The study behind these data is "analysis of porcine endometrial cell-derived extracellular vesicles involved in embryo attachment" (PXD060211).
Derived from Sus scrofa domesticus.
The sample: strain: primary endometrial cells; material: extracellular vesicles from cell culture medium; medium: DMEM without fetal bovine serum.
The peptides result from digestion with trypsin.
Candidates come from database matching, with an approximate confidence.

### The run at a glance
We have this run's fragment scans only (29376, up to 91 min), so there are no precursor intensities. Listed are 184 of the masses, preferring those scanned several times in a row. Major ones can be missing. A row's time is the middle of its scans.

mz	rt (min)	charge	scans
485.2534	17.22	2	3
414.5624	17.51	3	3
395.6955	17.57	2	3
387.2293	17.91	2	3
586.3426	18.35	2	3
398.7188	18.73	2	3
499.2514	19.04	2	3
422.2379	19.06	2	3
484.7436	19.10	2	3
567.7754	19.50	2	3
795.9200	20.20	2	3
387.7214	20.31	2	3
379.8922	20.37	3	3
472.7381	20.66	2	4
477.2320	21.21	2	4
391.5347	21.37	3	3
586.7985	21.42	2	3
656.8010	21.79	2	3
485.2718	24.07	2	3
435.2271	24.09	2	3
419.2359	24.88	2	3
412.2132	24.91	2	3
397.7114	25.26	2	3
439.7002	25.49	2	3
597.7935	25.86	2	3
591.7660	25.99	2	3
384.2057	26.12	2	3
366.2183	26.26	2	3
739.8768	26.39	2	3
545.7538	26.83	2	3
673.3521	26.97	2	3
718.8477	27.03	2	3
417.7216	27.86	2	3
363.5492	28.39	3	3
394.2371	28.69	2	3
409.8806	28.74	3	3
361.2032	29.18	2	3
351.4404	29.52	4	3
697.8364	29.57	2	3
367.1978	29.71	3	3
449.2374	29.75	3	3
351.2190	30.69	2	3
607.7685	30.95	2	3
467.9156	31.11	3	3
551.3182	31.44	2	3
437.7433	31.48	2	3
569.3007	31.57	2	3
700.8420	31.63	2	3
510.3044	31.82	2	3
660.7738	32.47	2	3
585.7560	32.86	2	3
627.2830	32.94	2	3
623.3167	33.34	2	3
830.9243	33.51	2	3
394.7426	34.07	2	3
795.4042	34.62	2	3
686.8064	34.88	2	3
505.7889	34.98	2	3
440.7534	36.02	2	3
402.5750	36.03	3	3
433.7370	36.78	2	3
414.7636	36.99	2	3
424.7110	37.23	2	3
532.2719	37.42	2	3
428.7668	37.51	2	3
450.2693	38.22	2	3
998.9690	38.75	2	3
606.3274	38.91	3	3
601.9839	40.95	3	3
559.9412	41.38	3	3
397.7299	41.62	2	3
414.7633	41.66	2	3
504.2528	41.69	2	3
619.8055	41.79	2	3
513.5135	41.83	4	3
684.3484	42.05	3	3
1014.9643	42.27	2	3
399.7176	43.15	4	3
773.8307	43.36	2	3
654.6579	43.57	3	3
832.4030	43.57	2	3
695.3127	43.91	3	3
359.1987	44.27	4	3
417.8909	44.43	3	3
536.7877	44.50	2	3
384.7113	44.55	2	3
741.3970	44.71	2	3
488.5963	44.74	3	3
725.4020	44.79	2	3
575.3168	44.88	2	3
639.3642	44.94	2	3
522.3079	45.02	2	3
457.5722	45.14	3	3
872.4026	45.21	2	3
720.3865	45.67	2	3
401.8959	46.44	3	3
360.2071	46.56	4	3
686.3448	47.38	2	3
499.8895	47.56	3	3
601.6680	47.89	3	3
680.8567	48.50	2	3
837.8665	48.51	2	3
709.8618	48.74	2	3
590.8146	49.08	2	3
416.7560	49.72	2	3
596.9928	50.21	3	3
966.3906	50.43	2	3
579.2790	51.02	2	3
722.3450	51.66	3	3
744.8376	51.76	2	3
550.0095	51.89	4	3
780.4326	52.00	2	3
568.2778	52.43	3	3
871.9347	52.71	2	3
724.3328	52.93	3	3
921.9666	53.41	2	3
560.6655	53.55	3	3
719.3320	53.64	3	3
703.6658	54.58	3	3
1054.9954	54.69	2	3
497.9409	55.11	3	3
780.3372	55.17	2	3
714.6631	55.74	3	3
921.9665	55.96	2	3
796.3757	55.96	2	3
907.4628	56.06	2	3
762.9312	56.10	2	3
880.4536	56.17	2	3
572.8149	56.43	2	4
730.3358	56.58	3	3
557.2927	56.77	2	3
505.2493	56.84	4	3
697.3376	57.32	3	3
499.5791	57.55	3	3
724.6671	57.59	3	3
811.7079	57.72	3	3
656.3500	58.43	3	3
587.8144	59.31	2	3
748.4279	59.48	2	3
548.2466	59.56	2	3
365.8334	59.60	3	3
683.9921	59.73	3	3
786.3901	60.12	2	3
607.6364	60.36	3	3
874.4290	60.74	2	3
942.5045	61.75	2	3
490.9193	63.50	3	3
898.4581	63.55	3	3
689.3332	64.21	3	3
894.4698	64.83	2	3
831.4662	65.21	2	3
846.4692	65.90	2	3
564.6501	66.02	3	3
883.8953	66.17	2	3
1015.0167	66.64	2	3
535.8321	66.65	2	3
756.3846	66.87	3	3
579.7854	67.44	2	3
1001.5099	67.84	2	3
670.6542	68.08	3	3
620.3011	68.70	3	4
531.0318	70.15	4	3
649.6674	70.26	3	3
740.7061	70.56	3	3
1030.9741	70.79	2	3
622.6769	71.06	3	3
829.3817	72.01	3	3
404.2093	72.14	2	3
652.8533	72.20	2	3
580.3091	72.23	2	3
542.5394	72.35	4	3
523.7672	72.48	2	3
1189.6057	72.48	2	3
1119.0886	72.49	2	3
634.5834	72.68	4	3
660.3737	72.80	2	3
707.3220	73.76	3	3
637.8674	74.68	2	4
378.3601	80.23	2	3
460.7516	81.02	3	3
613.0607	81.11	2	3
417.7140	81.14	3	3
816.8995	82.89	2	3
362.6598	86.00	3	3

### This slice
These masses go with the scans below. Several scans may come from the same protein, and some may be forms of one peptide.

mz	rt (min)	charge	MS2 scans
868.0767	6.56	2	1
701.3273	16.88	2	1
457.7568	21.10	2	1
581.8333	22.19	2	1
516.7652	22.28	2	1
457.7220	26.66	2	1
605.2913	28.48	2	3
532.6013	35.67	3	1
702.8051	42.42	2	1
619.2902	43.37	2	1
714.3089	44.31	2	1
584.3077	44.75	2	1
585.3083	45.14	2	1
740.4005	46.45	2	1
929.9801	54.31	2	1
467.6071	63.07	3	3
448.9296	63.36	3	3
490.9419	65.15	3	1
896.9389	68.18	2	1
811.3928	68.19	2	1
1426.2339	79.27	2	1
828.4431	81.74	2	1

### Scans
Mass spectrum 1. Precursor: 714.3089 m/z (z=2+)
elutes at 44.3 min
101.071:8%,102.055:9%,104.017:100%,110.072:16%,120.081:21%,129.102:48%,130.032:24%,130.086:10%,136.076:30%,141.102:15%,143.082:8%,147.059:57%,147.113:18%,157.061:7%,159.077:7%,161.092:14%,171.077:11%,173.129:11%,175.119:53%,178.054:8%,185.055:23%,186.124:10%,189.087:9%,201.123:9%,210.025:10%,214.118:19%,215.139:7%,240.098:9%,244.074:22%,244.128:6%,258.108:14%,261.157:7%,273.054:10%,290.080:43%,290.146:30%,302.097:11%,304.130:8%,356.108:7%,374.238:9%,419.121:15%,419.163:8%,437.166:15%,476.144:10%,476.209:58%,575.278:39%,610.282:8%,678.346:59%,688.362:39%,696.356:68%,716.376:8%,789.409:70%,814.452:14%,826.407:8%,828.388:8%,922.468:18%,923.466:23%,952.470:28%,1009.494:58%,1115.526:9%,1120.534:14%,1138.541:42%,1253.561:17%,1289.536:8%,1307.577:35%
Assignment: C[+71.0371]DEGYTLVGEDR
Posterior probability: 90%
Fragment annotation: 175.119 -> y1; 290.146 -> y2; 476.209 -> y4; 575.278 -> y5; 688.362 -> y6; 789.409 -> y7; 952.470 -> y8; 1009.494 -> y9; 1138.541 -> y10; 1253.561 -> y11; 290.080 -> b2; 419.121 -> b3; 476.144 -> b4; 1120.534 -> y10-H2O; 147.059 -> a1; 215.139 -> internal TL; 302.097 -> internal DEG; 102.055 -> immonium E; 136.076 -> immonium Y

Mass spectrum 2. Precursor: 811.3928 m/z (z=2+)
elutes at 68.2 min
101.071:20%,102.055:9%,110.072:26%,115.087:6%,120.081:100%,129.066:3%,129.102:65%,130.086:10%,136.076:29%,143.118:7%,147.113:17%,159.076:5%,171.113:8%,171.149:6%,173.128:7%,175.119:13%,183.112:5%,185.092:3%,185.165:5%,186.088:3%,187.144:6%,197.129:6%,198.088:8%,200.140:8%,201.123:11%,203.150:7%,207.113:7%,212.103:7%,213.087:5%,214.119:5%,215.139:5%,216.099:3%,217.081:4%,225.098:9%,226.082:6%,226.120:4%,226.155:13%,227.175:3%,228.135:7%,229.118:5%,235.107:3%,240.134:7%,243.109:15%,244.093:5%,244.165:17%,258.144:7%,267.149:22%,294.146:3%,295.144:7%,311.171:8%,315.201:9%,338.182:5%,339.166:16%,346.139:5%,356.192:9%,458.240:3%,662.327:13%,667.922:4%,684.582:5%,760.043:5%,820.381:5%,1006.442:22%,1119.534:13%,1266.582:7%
Assignment: QNLFLGEDQFDAPK
Posterior probability: 90%
Fragment annotation: 147.113 -> y1; 244.165 -> y2; 315.201 -> y3; 820.381 -> y7; 1006.442 -> y9; 1119.534 -> y10; 1266.582 -> y11; 243.109 -> b2; 356.192 -> b3; 129.102 -> y1-H2O; 130.086 -> y1-NH3; 226.155 -> y2-H2O; 225.098 -> b2-H2O; 226.082 -> b2-NH3; 338.182 -> b3-H2O; 339.166 -> b3-NH3; 101.071 -> a1; 143.118 -> internal LG-CO; 171.113 -> internal LG; 200.140 -> internal NL-CO; 216.099 -> internal DQ-CO; 228.135 -> internal NL; 244.093 -> internal DQ; 102.055 -> immonium E; 120.081 -> immonium F

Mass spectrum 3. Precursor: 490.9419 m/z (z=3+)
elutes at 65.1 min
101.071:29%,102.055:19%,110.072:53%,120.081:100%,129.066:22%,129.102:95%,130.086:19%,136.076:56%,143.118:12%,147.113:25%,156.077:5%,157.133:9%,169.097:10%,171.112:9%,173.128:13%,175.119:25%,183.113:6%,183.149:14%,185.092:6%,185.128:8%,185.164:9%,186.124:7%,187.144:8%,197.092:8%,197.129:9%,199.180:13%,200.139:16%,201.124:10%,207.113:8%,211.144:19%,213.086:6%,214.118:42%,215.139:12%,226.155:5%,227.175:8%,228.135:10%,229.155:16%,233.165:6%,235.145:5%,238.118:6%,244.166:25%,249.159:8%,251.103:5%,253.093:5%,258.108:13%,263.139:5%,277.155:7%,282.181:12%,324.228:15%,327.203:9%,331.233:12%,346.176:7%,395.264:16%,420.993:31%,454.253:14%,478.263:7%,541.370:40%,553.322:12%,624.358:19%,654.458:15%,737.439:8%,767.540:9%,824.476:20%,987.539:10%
Assignment: GAEILYSLAVAHAR
Posterior probability: 99%
Fragment annotation: 175.119 -> y1; 454.253 -> y4; 553.322 -> y5; 624.358 -> y6; 737.439 -> y7; 824.476 -> y8; 987.539 -> y9; 129.066 -> b2; 258.108 -> b3; 101.071 -> a2; 102.055 -> immonium E; 110.072 -> immonium H; 136.076 -> immonium Y

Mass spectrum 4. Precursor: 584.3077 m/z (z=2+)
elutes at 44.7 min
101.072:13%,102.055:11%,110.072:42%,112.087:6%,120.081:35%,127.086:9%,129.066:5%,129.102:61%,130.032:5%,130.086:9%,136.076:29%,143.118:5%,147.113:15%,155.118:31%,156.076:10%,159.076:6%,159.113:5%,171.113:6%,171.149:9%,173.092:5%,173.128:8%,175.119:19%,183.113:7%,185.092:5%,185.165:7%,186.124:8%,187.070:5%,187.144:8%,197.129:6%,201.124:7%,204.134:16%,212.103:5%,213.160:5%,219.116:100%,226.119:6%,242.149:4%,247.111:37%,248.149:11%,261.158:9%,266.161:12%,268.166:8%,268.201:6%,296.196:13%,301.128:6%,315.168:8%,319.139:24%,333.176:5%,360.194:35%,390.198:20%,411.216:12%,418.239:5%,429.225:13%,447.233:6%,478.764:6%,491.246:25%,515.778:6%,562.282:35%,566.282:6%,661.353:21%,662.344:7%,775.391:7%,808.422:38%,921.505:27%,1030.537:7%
Assignment: M(ox)VIFVATGEGK
Posterior probability: 99%
Fragment annotation: 147.113 -> y1; 204.134 -> y2; 333.176 -> y3; 390.198 -> y4; 491.246 -> y5; 562.282 -> y6; 661.353 -> y7; 808.422 -> y8; 921.505 -> y9; 247.111 -> b2; 360.194 -> b3; 129.102 -> y1-H2O; 130.086 -> y1-NH3; 186.124 -> y2-H2O; 315.168 -> y3-H2O; 183.113 -> b2-CH4SO; 296.196 -> b3-CH4SO; 219.116 -> a2; 143.118 -> internal VA-CO; 159.076 -> internal TG; 171.113 -> internal VA; 173.092 -> internal AT; 185.165 -> internal VI-CO; 187.070 -> internal GE; 213.160 -> internal VI; 261.158 -> internal IF; 102.055 -> immonium E; 120.081 -> immonium F

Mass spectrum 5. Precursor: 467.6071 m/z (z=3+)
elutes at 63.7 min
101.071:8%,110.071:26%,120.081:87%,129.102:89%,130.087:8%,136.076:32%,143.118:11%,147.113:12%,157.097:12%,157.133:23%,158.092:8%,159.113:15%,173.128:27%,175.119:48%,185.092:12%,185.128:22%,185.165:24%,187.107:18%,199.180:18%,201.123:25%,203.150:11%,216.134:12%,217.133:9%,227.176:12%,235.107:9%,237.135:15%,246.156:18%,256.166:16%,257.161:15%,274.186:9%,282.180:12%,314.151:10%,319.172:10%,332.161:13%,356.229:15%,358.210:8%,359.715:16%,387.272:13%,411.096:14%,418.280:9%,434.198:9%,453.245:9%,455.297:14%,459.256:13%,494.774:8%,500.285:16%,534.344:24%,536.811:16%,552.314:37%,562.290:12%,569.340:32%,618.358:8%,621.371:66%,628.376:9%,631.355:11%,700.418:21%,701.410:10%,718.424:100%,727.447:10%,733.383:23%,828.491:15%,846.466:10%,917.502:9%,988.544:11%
Assignment: unassigned

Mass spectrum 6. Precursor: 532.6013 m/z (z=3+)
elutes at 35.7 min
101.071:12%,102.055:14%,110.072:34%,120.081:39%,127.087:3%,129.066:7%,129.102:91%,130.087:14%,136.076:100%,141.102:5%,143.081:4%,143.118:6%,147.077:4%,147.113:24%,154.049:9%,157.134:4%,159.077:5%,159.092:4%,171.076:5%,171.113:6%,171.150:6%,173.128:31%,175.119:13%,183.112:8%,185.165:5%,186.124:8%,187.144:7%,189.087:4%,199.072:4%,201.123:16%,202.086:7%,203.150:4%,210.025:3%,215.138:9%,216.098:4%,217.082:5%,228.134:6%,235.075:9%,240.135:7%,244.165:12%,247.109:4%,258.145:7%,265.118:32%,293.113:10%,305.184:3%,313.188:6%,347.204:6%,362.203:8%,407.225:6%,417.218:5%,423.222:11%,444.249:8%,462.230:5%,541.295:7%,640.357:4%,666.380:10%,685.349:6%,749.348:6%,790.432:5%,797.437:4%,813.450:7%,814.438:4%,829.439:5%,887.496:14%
Assignment: YESLTDPSK(prop)LDSGK
Posterior probability: 35%
Fragment annotation: 147.113 -> y1; 790.432 -> y7; 887.496 -> y8; 444.249 -> y8 2+; 293.113 -> b2; 129.102 -> y1-H2O; 130.087 -> y1-NH3; 186.124 -> y2-H2O; 265.118 -> a2; 102.055 -> immonium E; 136.076 -> immonium Y

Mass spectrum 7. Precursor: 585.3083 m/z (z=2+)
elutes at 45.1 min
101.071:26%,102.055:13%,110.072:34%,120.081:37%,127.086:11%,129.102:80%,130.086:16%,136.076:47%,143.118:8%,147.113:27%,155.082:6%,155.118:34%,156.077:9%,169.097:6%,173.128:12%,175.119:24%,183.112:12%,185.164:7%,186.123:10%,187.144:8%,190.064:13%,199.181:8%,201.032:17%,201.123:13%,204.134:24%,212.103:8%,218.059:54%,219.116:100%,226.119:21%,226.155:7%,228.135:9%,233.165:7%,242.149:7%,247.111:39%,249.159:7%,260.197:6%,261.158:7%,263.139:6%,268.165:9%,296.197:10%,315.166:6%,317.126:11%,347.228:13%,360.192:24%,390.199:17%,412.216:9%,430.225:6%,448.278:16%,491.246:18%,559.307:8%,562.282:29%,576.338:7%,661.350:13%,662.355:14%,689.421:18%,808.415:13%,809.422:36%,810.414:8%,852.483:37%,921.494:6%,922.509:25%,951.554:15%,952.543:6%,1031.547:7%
Assignment: M(ox)VIFVATGEGK picked at isotope +2
Posterior probability: 99%
Fragment annotation: 147.113 -> y1; 204.134 -> y2; 390.199 -> y4; 491.246 -> y5; 562.282 -> y6; 661.350 -> y7; 808.415 -> y8; 921.494 -> y9; 247.111 -> b2; 360.192 -> b3; 129.102 -> y1-H2O; 130.086 -> y1-NH3; 186.123 -> y2-H2O; 315.166 -> y3-H2O; 183.112 -> b2-CH4SO; 296.197 -> b3-CH4SO; 219.116 -> a2; 102.055 -> immonium E; 120.081 -> immonium F; 662.355 -> y7 isotope; 809.422 -> y8 isotope

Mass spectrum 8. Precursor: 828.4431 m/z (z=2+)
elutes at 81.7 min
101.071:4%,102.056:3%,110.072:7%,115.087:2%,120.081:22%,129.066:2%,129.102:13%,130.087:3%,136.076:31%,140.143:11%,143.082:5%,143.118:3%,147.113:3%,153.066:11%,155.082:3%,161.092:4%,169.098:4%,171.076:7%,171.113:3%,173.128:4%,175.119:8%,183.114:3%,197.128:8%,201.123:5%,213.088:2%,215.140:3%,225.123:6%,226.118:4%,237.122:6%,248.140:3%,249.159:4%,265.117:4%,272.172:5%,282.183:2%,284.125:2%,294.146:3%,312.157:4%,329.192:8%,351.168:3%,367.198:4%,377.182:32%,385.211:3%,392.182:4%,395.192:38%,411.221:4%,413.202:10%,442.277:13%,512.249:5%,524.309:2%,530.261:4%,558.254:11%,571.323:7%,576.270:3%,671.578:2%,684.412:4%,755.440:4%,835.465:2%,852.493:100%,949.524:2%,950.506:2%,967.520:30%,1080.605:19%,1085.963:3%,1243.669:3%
Assignment: (pyro)-QLSTYLDPALELGPR
Posterior probability: 90%
Fragment annotation: 175.119 -> y1; 272.172 -> y2; 329.192 -> y3; 442.277 -> y4; 571.323 -> y5; 684.412 -> y6; 755.440 -> y7; 852.493 -> y8; 967.520 -> y9; 1080.605 -> y10; 1243.669 -> y11; 225.123 -> b2; 312.157 -> b3; 413.202 -> b4; 576.270 -> b5; 835.465 -> y8-NH3; 949.524 -> y9-H2O; 950.506 -> y9-NH3; 294.146 -> b3-H2O; 395.192 -> b4-H2O; 558.254 -> b5-H2O; 197.128 -> a2; 385.211 -> a4; 143.118 -> internal LG-CO; 155.082 -> internal GP; 169.098 -> internal PA; 171.113 -> internal LG; 173.128 -> internal LS-CO; 183.114 -> internal LS-H2O; 201.123 -> internal LS; 213.088 -> internal DP; 237.122 -> internal TY-CO; 265.117 -> internal TY; 282.183 -> internal PAL; 284.125 -> internal DPA; 392.182 -> internal YLD; 411.221 -> internal PALE; 524.309 -> internal PALEL; 101.071 -> immonium Q; 102.056 -> immonium E; 136.076 -> immonium Y

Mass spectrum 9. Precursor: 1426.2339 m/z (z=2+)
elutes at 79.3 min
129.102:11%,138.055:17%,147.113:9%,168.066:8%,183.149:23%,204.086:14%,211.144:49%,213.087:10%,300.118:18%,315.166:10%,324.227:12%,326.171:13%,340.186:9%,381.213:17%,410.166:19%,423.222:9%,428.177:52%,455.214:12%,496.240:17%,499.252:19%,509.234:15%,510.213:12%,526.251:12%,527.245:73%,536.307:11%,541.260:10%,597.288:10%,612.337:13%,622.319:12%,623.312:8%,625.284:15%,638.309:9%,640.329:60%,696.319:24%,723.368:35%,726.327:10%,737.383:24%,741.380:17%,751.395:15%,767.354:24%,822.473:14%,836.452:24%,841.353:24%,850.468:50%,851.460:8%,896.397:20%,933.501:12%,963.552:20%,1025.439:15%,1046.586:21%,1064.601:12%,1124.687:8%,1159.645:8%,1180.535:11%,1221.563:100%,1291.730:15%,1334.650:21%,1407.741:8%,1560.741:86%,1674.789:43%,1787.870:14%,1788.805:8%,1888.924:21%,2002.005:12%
Assignment: LPIPDSQVITINPELPVEEAAEDYAK
Posterior probability: 99%
Fragment annotation: 147.113 -> y1; 381.213 -> y3; 496.240 -> y4; 625.284 -> y5; 696.319 -> y6; 767.354 -> y7; 896.397 -> y8; 1025.439 -> y9; 1221.563 -> y11; 1334.650 -> y12; 1560.741 -> y14; 1674.789 -> y15; 1787.870 -> y16; 1888.924 -> y17; 2002.005 -> y18; 211.144 -> b2; 324.227 -> b3; 536.307 -> b5; 751.395 -> b7; 850.468 -> b8; 963.552 -> b9; 1064.601 -> b10; 1291.730 -> b12; 129.102 -> y1-H2O; 1046.586 -> b10-H2O; 183.149 -> a2; 822.473 -> a8; 213.087 -> internal PD; 300.118 -> internal PDS; 315.166 -> internal SQV; 326.171 -> internal IPD; 340.186 -> internal PEL; 423.222 -> internal PIPD; 428.177 -> internal PDSQ; 455.214 -> internal PVEE; 526.251 -> internal PVEEA; 527.245 -> internal PDSQV; 597.288 -> internal PVEEAA; 638.309 -> internal PIPDSQ; 640.329 -> internal PDSQVI

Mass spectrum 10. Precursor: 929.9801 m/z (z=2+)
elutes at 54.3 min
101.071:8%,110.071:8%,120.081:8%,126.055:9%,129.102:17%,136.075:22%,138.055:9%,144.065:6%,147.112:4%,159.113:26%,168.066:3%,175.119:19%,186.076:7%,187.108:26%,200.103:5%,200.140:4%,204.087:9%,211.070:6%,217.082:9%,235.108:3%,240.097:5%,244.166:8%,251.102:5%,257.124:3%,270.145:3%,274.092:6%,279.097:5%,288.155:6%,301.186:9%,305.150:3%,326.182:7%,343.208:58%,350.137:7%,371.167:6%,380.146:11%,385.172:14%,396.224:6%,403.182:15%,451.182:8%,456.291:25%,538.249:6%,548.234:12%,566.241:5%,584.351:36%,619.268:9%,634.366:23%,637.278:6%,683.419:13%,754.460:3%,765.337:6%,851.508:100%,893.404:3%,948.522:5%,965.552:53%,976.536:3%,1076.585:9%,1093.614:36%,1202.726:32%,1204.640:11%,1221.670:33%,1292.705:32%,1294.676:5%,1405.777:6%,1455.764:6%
Assignment: SVTDYAQQNPAVQLPAR picked at isotope +1
Posterior probability: 99%
Fragment annotation: 175.119 -> y1; 343.208 -> y3; 456.291 -> y4; 584.351 -> y5; 683.419 -> y6; 754.460 -> y7; 851.508 -> y8; 965.552 -> y9; 1093.614 -> y10; 1221.670 -> y11; 1292.705 -> y12; 1455.764 -> y13; 187.108 -> b2; 288.155 -> b3; 403.182 -> b4; 566.241 -> b5; 637.278 -> b6; 765.337 -> b7; 893.404 -> b8; 326.182 -> y3-NH3; 948.522 -> y9-NH3; 1076.585 -> y10-NH3; 1204.640 -> y11-NH3; 270.145 -> b3-H2O; 385.172 -> b4-H2O; 548.234 -> b5-H2O; 619.268 -> b6-H2O; 159.113 -> a2; 538.249 -> a5; 200.103 -> internal AQ; 217.082 -> internal TD; 235.108 -> internal YA; 251.102 -> internal DY-CO; 257.124 -> internal QQ; 279.097 -> internal DY; 350.137 -> internal DYA; 371.167 -> internal QQN; 380.146 -> internal TDY; 396.224 -> internal PAVQ; 451.182 -> internal TDYA; 101.071 -> immonium Q; 136.075 -> immonium Y

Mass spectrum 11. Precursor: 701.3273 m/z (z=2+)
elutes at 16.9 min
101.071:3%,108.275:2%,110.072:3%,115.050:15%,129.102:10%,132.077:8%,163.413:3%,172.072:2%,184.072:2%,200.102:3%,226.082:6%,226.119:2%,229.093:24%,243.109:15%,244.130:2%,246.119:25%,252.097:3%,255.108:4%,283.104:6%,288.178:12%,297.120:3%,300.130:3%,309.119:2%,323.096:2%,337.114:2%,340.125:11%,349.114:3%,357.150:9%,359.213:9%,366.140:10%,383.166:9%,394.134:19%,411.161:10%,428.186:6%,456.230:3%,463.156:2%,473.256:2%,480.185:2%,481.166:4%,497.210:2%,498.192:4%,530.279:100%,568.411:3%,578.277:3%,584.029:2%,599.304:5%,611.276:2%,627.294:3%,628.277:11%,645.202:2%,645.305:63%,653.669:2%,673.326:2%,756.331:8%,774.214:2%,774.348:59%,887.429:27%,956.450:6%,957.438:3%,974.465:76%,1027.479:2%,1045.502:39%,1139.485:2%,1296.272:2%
Assignment: NNAGAQQSPQGSSR
Posterior probability: 90%
Fragment annotation: 974.465 -> y9; 1045.502 -> y10; 229.093 -> b2; 300.130 -> b3; 357.150 -> b4; 428.186 -> b5; 956.450 -> y9-H2O; 957.438 -> y9-NH3; 1027.479 -> y10-H2O; 578.277 -> y12-H2O 2+; 283.104 -> b3-NH3; 340.125 -> b4-NH3; 411.161 -> b5-NH3; 200.102 -> internal AGA; 243.109 -> internal NAG; 101.071 -> immonium Q

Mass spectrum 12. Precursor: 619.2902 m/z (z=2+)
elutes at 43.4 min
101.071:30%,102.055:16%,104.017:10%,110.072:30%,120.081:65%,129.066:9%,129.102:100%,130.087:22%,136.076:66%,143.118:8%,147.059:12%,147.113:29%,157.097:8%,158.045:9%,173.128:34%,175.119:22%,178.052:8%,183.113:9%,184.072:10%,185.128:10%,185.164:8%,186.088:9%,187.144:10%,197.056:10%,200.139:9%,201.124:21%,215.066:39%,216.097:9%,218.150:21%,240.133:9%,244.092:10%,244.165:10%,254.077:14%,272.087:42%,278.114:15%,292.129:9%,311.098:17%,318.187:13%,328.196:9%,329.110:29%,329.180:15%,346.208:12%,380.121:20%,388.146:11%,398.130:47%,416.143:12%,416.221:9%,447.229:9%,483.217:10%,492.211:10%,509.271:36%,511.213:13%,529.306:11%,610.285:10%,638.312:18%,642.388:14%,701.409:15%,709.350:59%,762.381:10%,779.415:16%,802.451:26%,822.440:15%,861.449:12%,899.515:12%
Assignment: (fo)-EGGGSLAEYQAK
Posterior probability: 90%
Fragment annotation: 147.113 -> y1; 218.150 -> y2; 346.208 -> y3; 509.271 -> y4; 638.312 -> y5; 709.350 -> y6; 822.440 -> y7; 158.045 -> b1; 215.066 -> b2; 272.087 -> b3; 329.110 -> b4; 416.143 -> b5; 129.102 -> y1-H2O; 130.087 -> y1-NH3; 200.139 -> y2-H2O; 201.124 -> y2-NH3; 328.196 -> y3-H2O; 329.180 -> y3-NH3; 197.056 -> b2-H2O; 254.077 -> b3-H2O; 311.098 -> b4-H2O; 398.130 -> b5-H2O; 511.213 -> b6-H2O; 244.092 -> a3; 388.146 -> a5; 610.285 -> precursor-H2O 2+; 185.128 -> internal LA; 292.129 -> internal YQ; 492.211 -> internal AEYQ; 101.071 -> immonium Q; 102.055 -> immonium E; 136.076 -> immonium Y

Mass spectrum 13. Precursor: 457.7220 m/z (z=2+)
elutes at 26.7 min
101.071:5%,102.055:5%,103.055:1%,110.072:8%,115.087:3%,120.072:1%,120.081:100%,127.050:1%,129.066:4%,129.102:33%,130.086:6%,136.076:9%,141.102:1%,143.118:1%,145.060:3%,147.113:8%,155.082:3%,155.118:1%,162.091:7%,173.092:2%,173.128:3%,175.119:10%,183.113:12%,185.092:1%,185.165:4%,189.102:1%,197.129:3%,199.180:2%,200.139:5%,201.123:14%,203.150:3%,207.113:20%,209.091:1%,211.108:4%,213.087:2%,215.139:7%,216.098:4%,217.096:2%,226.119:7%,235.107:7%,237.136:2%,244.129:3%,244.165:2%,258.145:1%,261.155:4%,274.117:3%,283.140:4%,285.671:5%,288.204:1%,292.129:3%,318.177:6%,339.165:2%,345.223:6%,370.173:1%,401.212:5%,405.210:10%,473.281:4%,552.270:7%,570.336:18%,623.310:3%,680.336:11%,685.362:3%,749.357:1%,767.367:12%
Assignment: FSGAFSGNK
Posterior probability: 75%
Fragment annotation: 147.113 -> y1; 261.155 -> y2; 318.177 -> y3; 405.210 -> y4; 552.270 -> y5; 623.310 -> y6; 680.336 -> y7; 767.367 -> y8; 235.107 -> b2; 292.129 -> b3; 129.102 -> y1-H2O; 130.086 -> y1-NH3; 244.129 -> y2-NH3; 749.357 -> y8-H2O; 217.096 -> b2-H2O; 274.117 -> b3-H2O; 207.113 -> a2; 101.071 -> internal GA-CO; 127.050 -> internal SG-H2O; 129.066 -> internal GA; 145.060 -> internal SG; 216.098 -> internal SGA; 120.081 -> immonium F

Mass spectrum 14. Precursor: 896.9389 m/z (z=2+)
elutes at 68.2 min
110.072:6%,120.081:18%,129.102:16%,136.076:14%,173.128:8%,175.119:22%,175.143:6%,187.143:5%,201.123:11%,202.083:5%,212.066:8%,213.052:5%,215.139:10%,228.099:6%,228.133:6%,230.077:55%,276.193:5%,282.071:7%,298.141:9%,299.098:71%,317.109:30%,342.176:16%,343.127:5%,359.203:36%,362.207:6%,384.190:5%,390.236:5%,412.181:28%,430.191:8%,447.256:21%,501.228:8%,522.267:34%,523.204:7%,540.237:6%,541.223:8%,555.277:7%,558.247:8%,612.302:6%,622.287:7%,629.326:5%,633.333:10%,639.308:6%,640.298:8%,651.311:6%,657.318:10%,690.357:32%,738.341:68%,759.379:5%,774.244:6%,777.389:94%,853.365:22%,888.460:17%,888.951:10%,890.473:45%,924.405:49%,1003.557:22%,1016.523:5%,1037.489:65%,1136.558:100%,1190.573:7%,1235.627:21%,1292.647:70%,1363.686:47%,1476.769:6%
Assignment: NDSLAGVVIADSEYPSR
Posterior probability: 99%
Fragment annotation: 175.119 -> y1; 359.203 -> y3; 522.267 -> y4; 651.311 -> y5; 738.341 -> y6; 853.365 -> y7; 924.405 -> y8; 1037.489 -> y9; 1136.558 -> y10; 1235.627 -> y11; 1292.647 -> y12; 1363.686 -> y13; 1476.769 -> y14; 230.077 -> b2; 317.109 -> b3; 430.191 -> b4; 501.228 -> b5; 558.247 -> b6; 657.318 -> b7; 342.176 -> y3-NH3; 212.066 -> b2-H2O; 213.052 -> b2-NH3; 299.098 -> b3-H2O; 412.181 -> b4-H2O; 540.237 -> b6-H2O; 541.223 -> b6-NH3; 639.308 -> b7-H2O; 640.298 -> b7-NH3; 202.083 -> a2; 629.326 -> a7; 173.128 -> internal SL-CO; 201.123 -> internal SL; 228.133 -> internal AGV; 136.076 -> immonium Y

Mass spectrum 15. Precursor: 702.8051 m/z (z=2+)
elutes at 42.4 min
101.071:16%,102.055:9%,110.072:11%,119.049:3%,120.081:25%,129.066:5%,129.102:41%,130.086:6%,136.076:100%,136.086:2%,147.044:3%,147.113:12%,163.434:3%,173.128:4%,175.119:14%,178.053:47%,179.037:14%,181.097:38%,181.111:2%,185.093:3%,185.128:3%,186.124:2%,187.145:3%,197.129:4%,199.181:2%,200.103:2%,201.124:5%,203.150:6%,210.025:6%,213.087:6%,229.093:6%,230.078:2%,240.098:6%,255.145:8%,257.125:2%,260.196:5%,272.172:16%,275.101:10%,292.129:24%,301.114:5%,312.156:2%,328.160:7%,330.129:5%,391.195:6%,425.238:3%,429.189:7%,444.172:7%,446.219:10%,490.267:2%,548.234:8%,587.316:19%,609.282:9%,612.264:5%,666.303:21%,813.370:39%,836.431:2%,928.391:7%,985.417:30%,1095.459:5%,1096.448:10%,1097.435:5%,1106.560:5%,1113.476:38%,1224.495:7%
Assignment: YQQGDFGYC[+71.0371]PR
Posterior probability: 90%
Fragment annotation: 175.119 -> y1; 272.172 -> y2; 446.219 -> y3; 609.282 -> y4; 666.303 -> y5; 813.370 -> y6; 928.391 -> y7; 985.417 -> y8; 1113.476 -> y9; 292.129 -> b2; 255.145 -> y2-NH3; 429.189 -> y3-NH3; 1095.459 -> y9-H2O; 1096.448 -> y9-NH3; 548.234 -> y9-H2O 2+; 612.264 -> y10-H2O 2+; 275.101 -> b2-NH3; 257.125 -> internal QQ; 301.114 -> internal QGD; 101.071 -> immonium Q; 120.081 -> immonium F; 136.076 -> immonium Y

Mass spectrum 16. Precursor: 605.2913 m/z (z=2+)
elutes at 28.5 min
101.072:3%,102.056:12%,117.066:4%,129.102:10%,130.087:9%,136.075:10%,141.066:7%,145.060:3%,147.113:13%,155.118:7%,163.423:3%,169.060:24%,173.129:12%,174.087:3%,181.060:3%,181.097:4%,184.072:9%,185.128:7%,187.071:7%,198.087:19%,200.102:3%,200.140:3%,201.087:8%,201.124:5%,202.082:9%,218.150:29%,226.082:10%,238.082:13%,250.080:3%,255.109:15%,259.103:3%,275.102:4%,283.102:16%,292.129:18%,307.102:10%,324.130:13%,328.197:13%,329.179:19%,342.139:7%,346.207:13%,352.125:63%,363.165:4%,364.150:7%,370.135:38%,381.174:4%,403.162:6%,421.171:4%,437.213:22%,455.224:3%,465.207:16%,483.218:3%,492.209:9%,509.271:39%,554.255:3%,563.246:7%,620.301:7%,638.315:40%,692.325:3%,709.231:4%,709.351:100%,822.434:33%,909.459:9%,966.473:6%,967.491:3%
Against scan 12, the neutral mass is about 28.00 Da lighter. The peaks in common include that scan's y1, y2, y3, y4, y5, y6 and y7. Shifted by that mass: scan 12's b2 to 187.071.
Assignment: EGGGSLAEYQAK
Posterior probability: 99%
Fragment annotation: 147.113 -> y1; 218.150 -> y2; 346.207 -> y3; 509.271 -> y4; 638.315 -> y5; 709.351 -> y6; 822.434 -> y7; 909.459 -> y8; 187.071 -> b2; 129.102 -> y1-H2O; 130.087 -> y1-NH3; 200.140 -> y2-H2O; 201.124 -> y2-NH3; 328.197 -> y3-H2O; 329.179 -> y3-NH3; 620.301 -> y5-H2O; 692.325 -> y6-NH3; 169.060 -> b2-H2O; 226.082 -> b3-H2O; 283.102 -> b4-H2O; 370.135 -> b5-H2O; 483.218 -> b6-H2O; 554.255 -> b7-H2O; 102.056 -> a1; 117.066 -> internal GS-CO; 145.060 -> internal GS; 184.072 -> internal GGS-H2O; 185.128 -> internal LA; 200.102 -> internal QA; 201.087 -> internal AE; 202.082 -> internal GGS; 259.103 -> internal GGGS; 292.129 -> internal YQ; 363.165 -> internal YQA; 364.150 -> internal AEY; 403.162 -> internal EYQ-H2O; 421.171 -> internal EYQ; 492.209 -> internal AEYQ; 101.072 -> immonium Q; 136.075 -> immonium Y

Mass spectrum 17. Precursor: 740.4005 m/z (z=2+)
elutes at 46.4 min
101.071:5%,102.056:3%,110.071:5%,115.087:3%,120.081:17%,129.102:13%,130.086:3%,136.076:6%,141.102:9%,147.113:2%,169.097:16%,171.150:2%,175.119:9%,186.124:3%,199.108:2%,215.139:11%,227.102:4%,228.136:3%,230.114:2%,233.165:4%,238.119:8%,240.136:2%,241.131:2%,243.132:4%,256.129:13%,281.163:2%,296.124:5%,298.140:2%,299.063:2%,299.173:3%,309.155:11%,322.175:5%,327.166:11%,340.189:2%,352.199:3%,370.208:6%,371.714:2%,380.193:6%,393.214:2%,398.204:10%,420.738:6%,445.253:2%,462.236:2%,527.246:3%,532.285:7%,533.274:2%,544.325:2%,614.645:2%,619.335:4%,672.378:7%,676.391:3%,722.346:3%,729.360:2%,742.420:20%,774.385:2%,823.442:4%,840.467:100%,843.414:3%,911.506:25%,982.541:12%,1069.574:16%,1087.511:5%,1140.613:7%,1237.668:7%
Assignment: ELPASAAPAGAANLAR
Posterior probability: 99%
Fragment annotation: 175.119 -> y1; 544.325 -> y5; 672.378 -> y7; 840.467 -> y9; 420.738 -> y9 2+; 911.506 -> y10; 982.541 -> y11; 1069.574 -> y12; 1140.613 -> y13; 1237.668 -> y14; 619.335 -> y14 2+; 243.132 -> b2; 340.189 -> b3; 823.442 -> y9-NH3; 322.175 -> b3-H2O; 393.214 -> b4-H2O; 102.056 -> a1; 215.139 -> a2; 141.102 -> internal PA-CO; 169.097 -> internal PA; 228.136 -> internal NL; 230.114 -> internal ASA; 238.119 -> internal PAS-H2O; 240.136 -> internal AAP; 256.129 -> internal PAS; 299.173 -> internal ANL; 327.166 -> internal PASA; 370.208 -> internal AANL; 398.204 -> internal PASAA

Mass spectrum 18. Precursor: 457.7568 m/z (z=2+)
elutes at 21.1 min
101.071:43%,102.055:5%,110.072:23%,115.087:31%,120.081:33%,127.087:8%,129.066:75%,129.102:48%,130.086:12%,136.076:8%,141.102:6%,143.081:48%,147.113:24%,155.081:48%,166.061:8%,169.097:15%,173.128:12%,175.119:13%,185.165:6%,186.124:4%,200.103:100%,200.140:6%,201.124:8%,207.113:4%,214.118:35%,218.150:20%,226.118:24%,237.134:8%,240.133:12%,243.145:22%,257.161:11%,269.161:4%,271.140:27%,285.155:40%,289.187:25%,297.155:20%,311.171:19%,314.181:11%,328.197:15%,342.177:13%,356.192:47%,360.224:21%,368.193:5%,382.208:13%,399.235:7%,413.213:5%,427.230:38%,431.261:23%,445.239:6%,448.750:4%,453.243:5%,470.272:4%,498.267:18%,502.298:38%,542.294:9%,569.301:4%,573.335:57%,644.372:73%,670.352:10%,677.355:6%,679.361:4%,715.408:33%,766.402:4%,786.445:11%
Assignment: GAAAAAAAAAAK
Posterior probability: 99%
Fragment annotation: 147.113 -> y1; 218.150 -> y2; 289.187 -> y3; 360.224 -> y4; 431.261 -> y5; 502.298 -> y6; 573.335 -> y7; 644.372 -> y8; 715.408 -> y9; 786.445 -> y10; 129.066 -> b2; 200.103 -> b3; 271.140 -> b4; 342.177 -> b5; 413.213 -> b6; 129.102 -> y1-H2O; 130.086 -> y1-NH3; 200.140 -> y2-H2O; 201.124 -> y2-NH3; 101.071 -> a2; 243.145 -> a4; 314.181 -> a5; 448.750 -> precursor-H2O 2+; 115.087 -> internal AA-CO; 143.081 -> internal AA; 214.118 -> internal AAA; 285.155 -> internal AAAA

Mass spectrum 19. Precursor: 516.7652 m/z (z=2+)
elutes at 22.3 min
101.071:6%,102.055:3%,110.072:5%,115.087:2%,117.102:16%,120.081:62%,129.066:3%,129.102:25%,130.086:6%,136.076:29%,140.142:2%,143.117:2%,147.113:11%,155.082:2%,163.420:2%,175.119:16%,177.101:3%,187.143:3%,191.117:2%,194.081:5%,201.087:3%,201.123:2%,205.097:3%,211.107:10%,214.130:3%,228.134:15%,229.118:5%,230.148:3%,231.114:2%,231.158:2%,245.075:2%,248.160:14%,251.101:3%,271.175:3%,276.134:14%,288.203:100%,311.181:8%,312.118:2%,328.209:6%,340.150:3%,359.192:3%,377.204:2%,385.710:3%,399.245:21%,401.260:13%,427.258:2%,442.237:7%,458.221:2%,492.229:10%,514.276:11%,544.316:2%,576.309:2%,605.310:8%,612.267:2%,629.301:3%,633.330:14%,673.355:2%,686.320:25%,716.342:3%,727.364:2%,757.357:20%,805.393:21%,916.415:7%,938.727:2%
Assignment: VQAELDETK
Posterior probability: 98%
Fragment annotation: 147.113 -> y1; 248.160 -> y2; 377.204 -> y3; 492.229 -> y4; 605.310 -> y5; 805.393 -> y7; 228.134 -> b2; 129.102 -> y1-H2O; 130.086 -> y1-NH3; 230.148 -> y2-H2O; 359.192 -> y3-H2O; 716.342 -> y6-H2O; 458.221 -> y8-H2O 2+; 211.107 -> b2-NH3; 271.175 -> a3; 101.071 -> immonium Q; 102.055 -> immonium E

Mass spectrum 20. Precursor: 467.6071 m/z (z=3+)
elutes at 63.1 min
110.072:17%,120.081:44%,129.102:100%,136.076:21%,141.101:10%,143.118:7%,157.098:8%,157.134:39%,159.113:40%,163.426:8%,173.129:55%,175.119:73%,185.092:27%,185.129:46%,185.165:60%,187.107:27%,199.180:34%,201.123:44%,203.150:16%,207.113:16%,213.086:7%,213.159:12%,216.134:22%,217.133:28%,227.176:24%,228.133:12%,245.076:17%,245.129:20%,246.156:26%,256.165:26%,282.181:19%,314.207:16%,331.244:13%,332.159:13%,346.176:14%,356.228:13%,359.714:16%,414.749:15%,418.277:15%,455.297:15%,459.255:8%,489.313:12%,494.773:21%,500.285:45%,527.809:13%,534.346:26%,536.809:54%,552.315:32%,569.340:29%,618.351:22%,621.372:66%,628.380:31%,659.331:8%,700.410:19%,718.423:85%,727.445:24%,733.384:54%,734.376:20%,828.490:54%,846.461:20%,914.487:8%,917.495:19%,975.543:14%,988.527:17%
Assignment: VSILAAIDEASK(prop)K
Posterior probability: 75%
Fragment annotation: 418.277 -> y3; 489.313 -> y4; 618.351 -> y5; 733.384 -> y6; 846.461 -> y7; 917.495 -> y8; 459.255 -> y8 2+; 988.527 -> y9; 494.773 -> y9 2+; 187.107 -> b2; 129.102 -> y1-H2O; 314.207 -> y2-NH3; 201.123 -> y3-NH3 2+; 282.181 -> b3-H2O; 159.113 -> a2

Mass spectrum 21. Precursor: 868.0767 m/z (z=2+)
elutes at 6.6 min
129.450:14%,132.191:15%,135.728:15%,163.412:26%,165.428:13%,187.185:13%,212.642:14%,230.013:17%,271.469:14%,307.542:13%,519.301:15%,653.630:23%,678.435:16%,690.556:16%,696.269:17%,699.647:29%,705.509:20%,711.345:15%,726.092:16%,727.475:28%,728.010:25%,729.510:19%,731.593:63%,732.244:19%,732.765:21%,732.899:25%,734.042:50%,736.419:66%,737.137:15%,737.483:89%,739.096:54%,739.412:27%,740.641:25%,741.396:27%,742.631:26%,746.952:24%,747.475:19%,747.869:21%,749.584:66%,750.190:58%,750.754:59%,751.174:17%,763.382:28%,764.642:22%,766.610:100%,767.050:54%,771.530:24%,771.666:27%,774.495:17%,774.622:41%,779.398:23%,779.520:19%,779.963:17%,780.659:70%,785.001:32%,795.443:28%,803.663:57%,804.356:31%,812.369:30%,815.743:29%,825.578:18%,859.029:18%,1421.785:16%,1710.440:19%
Assignment: no reliable match

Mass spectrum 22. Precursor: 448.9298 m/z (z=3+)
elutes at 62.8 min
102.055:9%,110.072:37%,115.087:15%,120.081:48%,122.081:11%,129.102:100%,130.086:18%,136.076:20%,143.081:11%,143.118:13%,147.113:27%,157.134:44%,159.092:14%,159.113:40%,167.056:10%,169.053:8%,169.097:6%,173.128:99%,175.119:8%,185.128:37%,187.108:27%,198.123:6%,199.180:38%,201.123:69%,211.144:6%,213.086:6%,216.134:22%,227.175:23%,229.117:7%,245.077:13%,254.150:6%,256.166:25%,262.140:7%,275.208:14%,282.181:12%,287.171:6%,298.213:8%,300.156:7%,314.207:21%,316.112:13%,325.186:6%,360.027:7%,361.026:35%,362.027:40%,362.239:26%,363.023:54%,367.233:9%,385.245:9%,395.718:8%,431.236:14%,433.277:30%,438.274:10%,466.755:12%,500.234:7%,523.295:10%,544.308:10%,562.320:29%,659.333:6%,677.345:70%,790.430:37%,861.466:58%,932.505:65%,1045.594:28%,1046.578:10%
Assignment: VSILAAIDEASKK
Posterior probability: 99%
Fragment annotation: 147.113 -> y1; 275.208 -> y2; 362.239 -> y3; 433.277 -> y4; 562.320 -> y5; 677.345 -> y6; 790.430 -> y7; 395.718 -> y7 2+; 861.466 -> y8; 431.236 -> y8 2+; 932.505 -> y9; 466.755 -> y9 2+; 1045.594 -> y10; 523.295 -> y10 2+; 187.108 -> b2; 129.102 -> y1-H2O; 130.086 -> y1-NH3; 544.308 -> y5-H2O; 659.333 -> y6-H2O; 169.097 -> b2-H2O; 282.181 -> b3-H2O; 159.113 -> a2; 256.166 -> internal LAA; 287.171 -> internal ASK; 298.213 -> internal ILA; 300.156 -> internal AID; 314.207 -> internal SIL; 316.112 -> internal DEA; 385.245 -> internal SILA; 102.055 -> immonium E

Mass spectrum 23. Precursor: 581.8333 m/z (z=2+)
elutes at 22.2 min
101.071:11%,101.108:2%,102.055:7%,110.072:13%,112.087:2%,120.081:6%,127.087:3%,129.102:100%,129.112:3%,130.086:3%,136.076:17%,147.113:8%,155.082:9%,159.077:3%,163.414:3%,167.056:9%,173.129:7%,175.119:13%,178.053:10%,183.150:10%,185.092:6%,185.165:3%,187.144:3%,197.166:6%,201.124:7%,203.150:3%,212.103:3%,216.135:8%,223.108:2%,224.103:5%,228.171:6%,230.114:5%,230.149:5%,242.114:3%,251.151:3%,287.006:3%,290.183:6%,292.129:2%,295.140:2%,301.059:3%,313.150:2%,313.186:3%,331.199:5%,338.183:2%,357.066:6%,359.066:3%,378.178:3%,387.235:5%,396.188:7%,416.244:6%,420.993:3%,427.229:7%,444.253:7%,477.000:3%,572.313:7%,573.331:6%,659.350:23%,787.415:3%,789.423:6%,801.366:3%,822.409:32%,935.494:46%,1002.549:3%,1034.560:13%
Assignment: KVIYSQPTAR
Posterior probability: 99%
Fragment annotation: 175.119 -> y1; 444.253 -> y4; 572.313 -> y5; 659.350 -> y6; 822.409 -> y7; 935.494 -> y8; 1034.560 -> y9; 228.171 -> b2; 427.229 -> y4-NH3; 101.108 -> a1; 295.140 -> internal SQP-H2O; 313.150 -> internal SQP; 101.071 -> immonium Q; 112.087 -> immonium R-NH3; 129.112 -> immonium R; 136.076 -> immonium Y

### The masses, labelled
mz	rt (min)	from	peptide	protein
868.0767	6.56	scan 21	unknown	-
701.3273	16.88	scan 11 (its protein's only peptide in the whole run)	NNAGAQQSPQGSSR	DCAF4 (rests on one peptide)
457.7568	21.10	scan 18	GAAAAAAAAAAK	RPL14
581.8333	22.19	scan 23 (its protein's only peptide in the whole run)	KVIYSQPTAR	Junctional adhesion molecule A (A0A8D1G4Q1) (rests on one peptide)
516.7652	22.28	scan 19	VQAELDETK	Synaptobrevin homolog YKT6 (A0A8D0WLE5)
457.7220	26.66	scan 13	FSGAFSGNK (uncertain)	-
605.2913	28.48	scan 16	EGGGSLAEYQAK	APOA1
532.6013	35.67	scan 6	YESLTDPSK(prop)LDSGK (only a guess)	HSP90AA1, if the peptide is right
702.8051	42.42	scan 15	YQQGDFGYC[+71.0371]PR	CSNK2B
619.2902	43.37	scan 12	(fo)-EGGGSLAEYQAK	APOA1
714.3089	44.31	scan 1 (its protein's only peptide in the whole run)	C[+71.0371]DEGYTLVGEDR	C4BPA (rests on one peptide)
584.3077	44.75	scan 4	M(ox)VIFVATGEGK	PGLS
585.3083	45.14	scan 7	M(ox)VIFVATGEGK picked at isotope +2	PGLS
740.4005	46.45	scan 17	ELPASAAPAGAANLAR	PGLS
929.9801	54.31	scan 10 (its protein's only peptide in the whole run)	SVTDYAQQNPAVQLPAR picked at isotope +1	MYO6 (rests on one peptide)
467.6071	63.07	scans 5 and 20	VSILAAIDEASK(prop)K (uncertain)	APOA1, if the peptide is right
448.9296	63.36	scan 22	VSILAAIDEASKK	APOA1
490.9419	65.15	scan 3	GAEILYSLAVAHAR	MAN2A2
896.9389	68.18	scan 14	NDSLAGVVIADSEYPSR	Synaptobrevin homolog YKT6 (A0A8D0WLE5)
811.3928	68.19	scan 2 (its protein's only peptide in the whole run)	QNLFLGEDQFDAPK	VNN1 (rests on one peptide)
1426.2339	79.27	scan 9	LPIPDSQVITINPELPVEEAAEDYAK	PGLS
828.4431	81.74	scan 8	(pyro)-QLSTYLDPALELGPR	ATP6AP1

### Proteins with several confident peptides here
- Scans 4, 7, 9 and 17: 3 peptides of 6-phosphogluconolactonase (PGLS, A0A286ZS31). These scans cover residues 57-72, 103-128 and 198-208 of its 267 residues.
- Scans 12, 16 and 22: 2 peptides of Apolipoprotein A-I (APOA1, P18648). These scans cover residues 206-217 and 249-261 of its 265 residues. Scan 20 may belong here too.
- Scans 14 and 19: 2 peptides of Synaptobrevin homolog YKT6 (A0A8D0WLE5). These scans cover residues 72-88 and 142-150 of its 198 residues.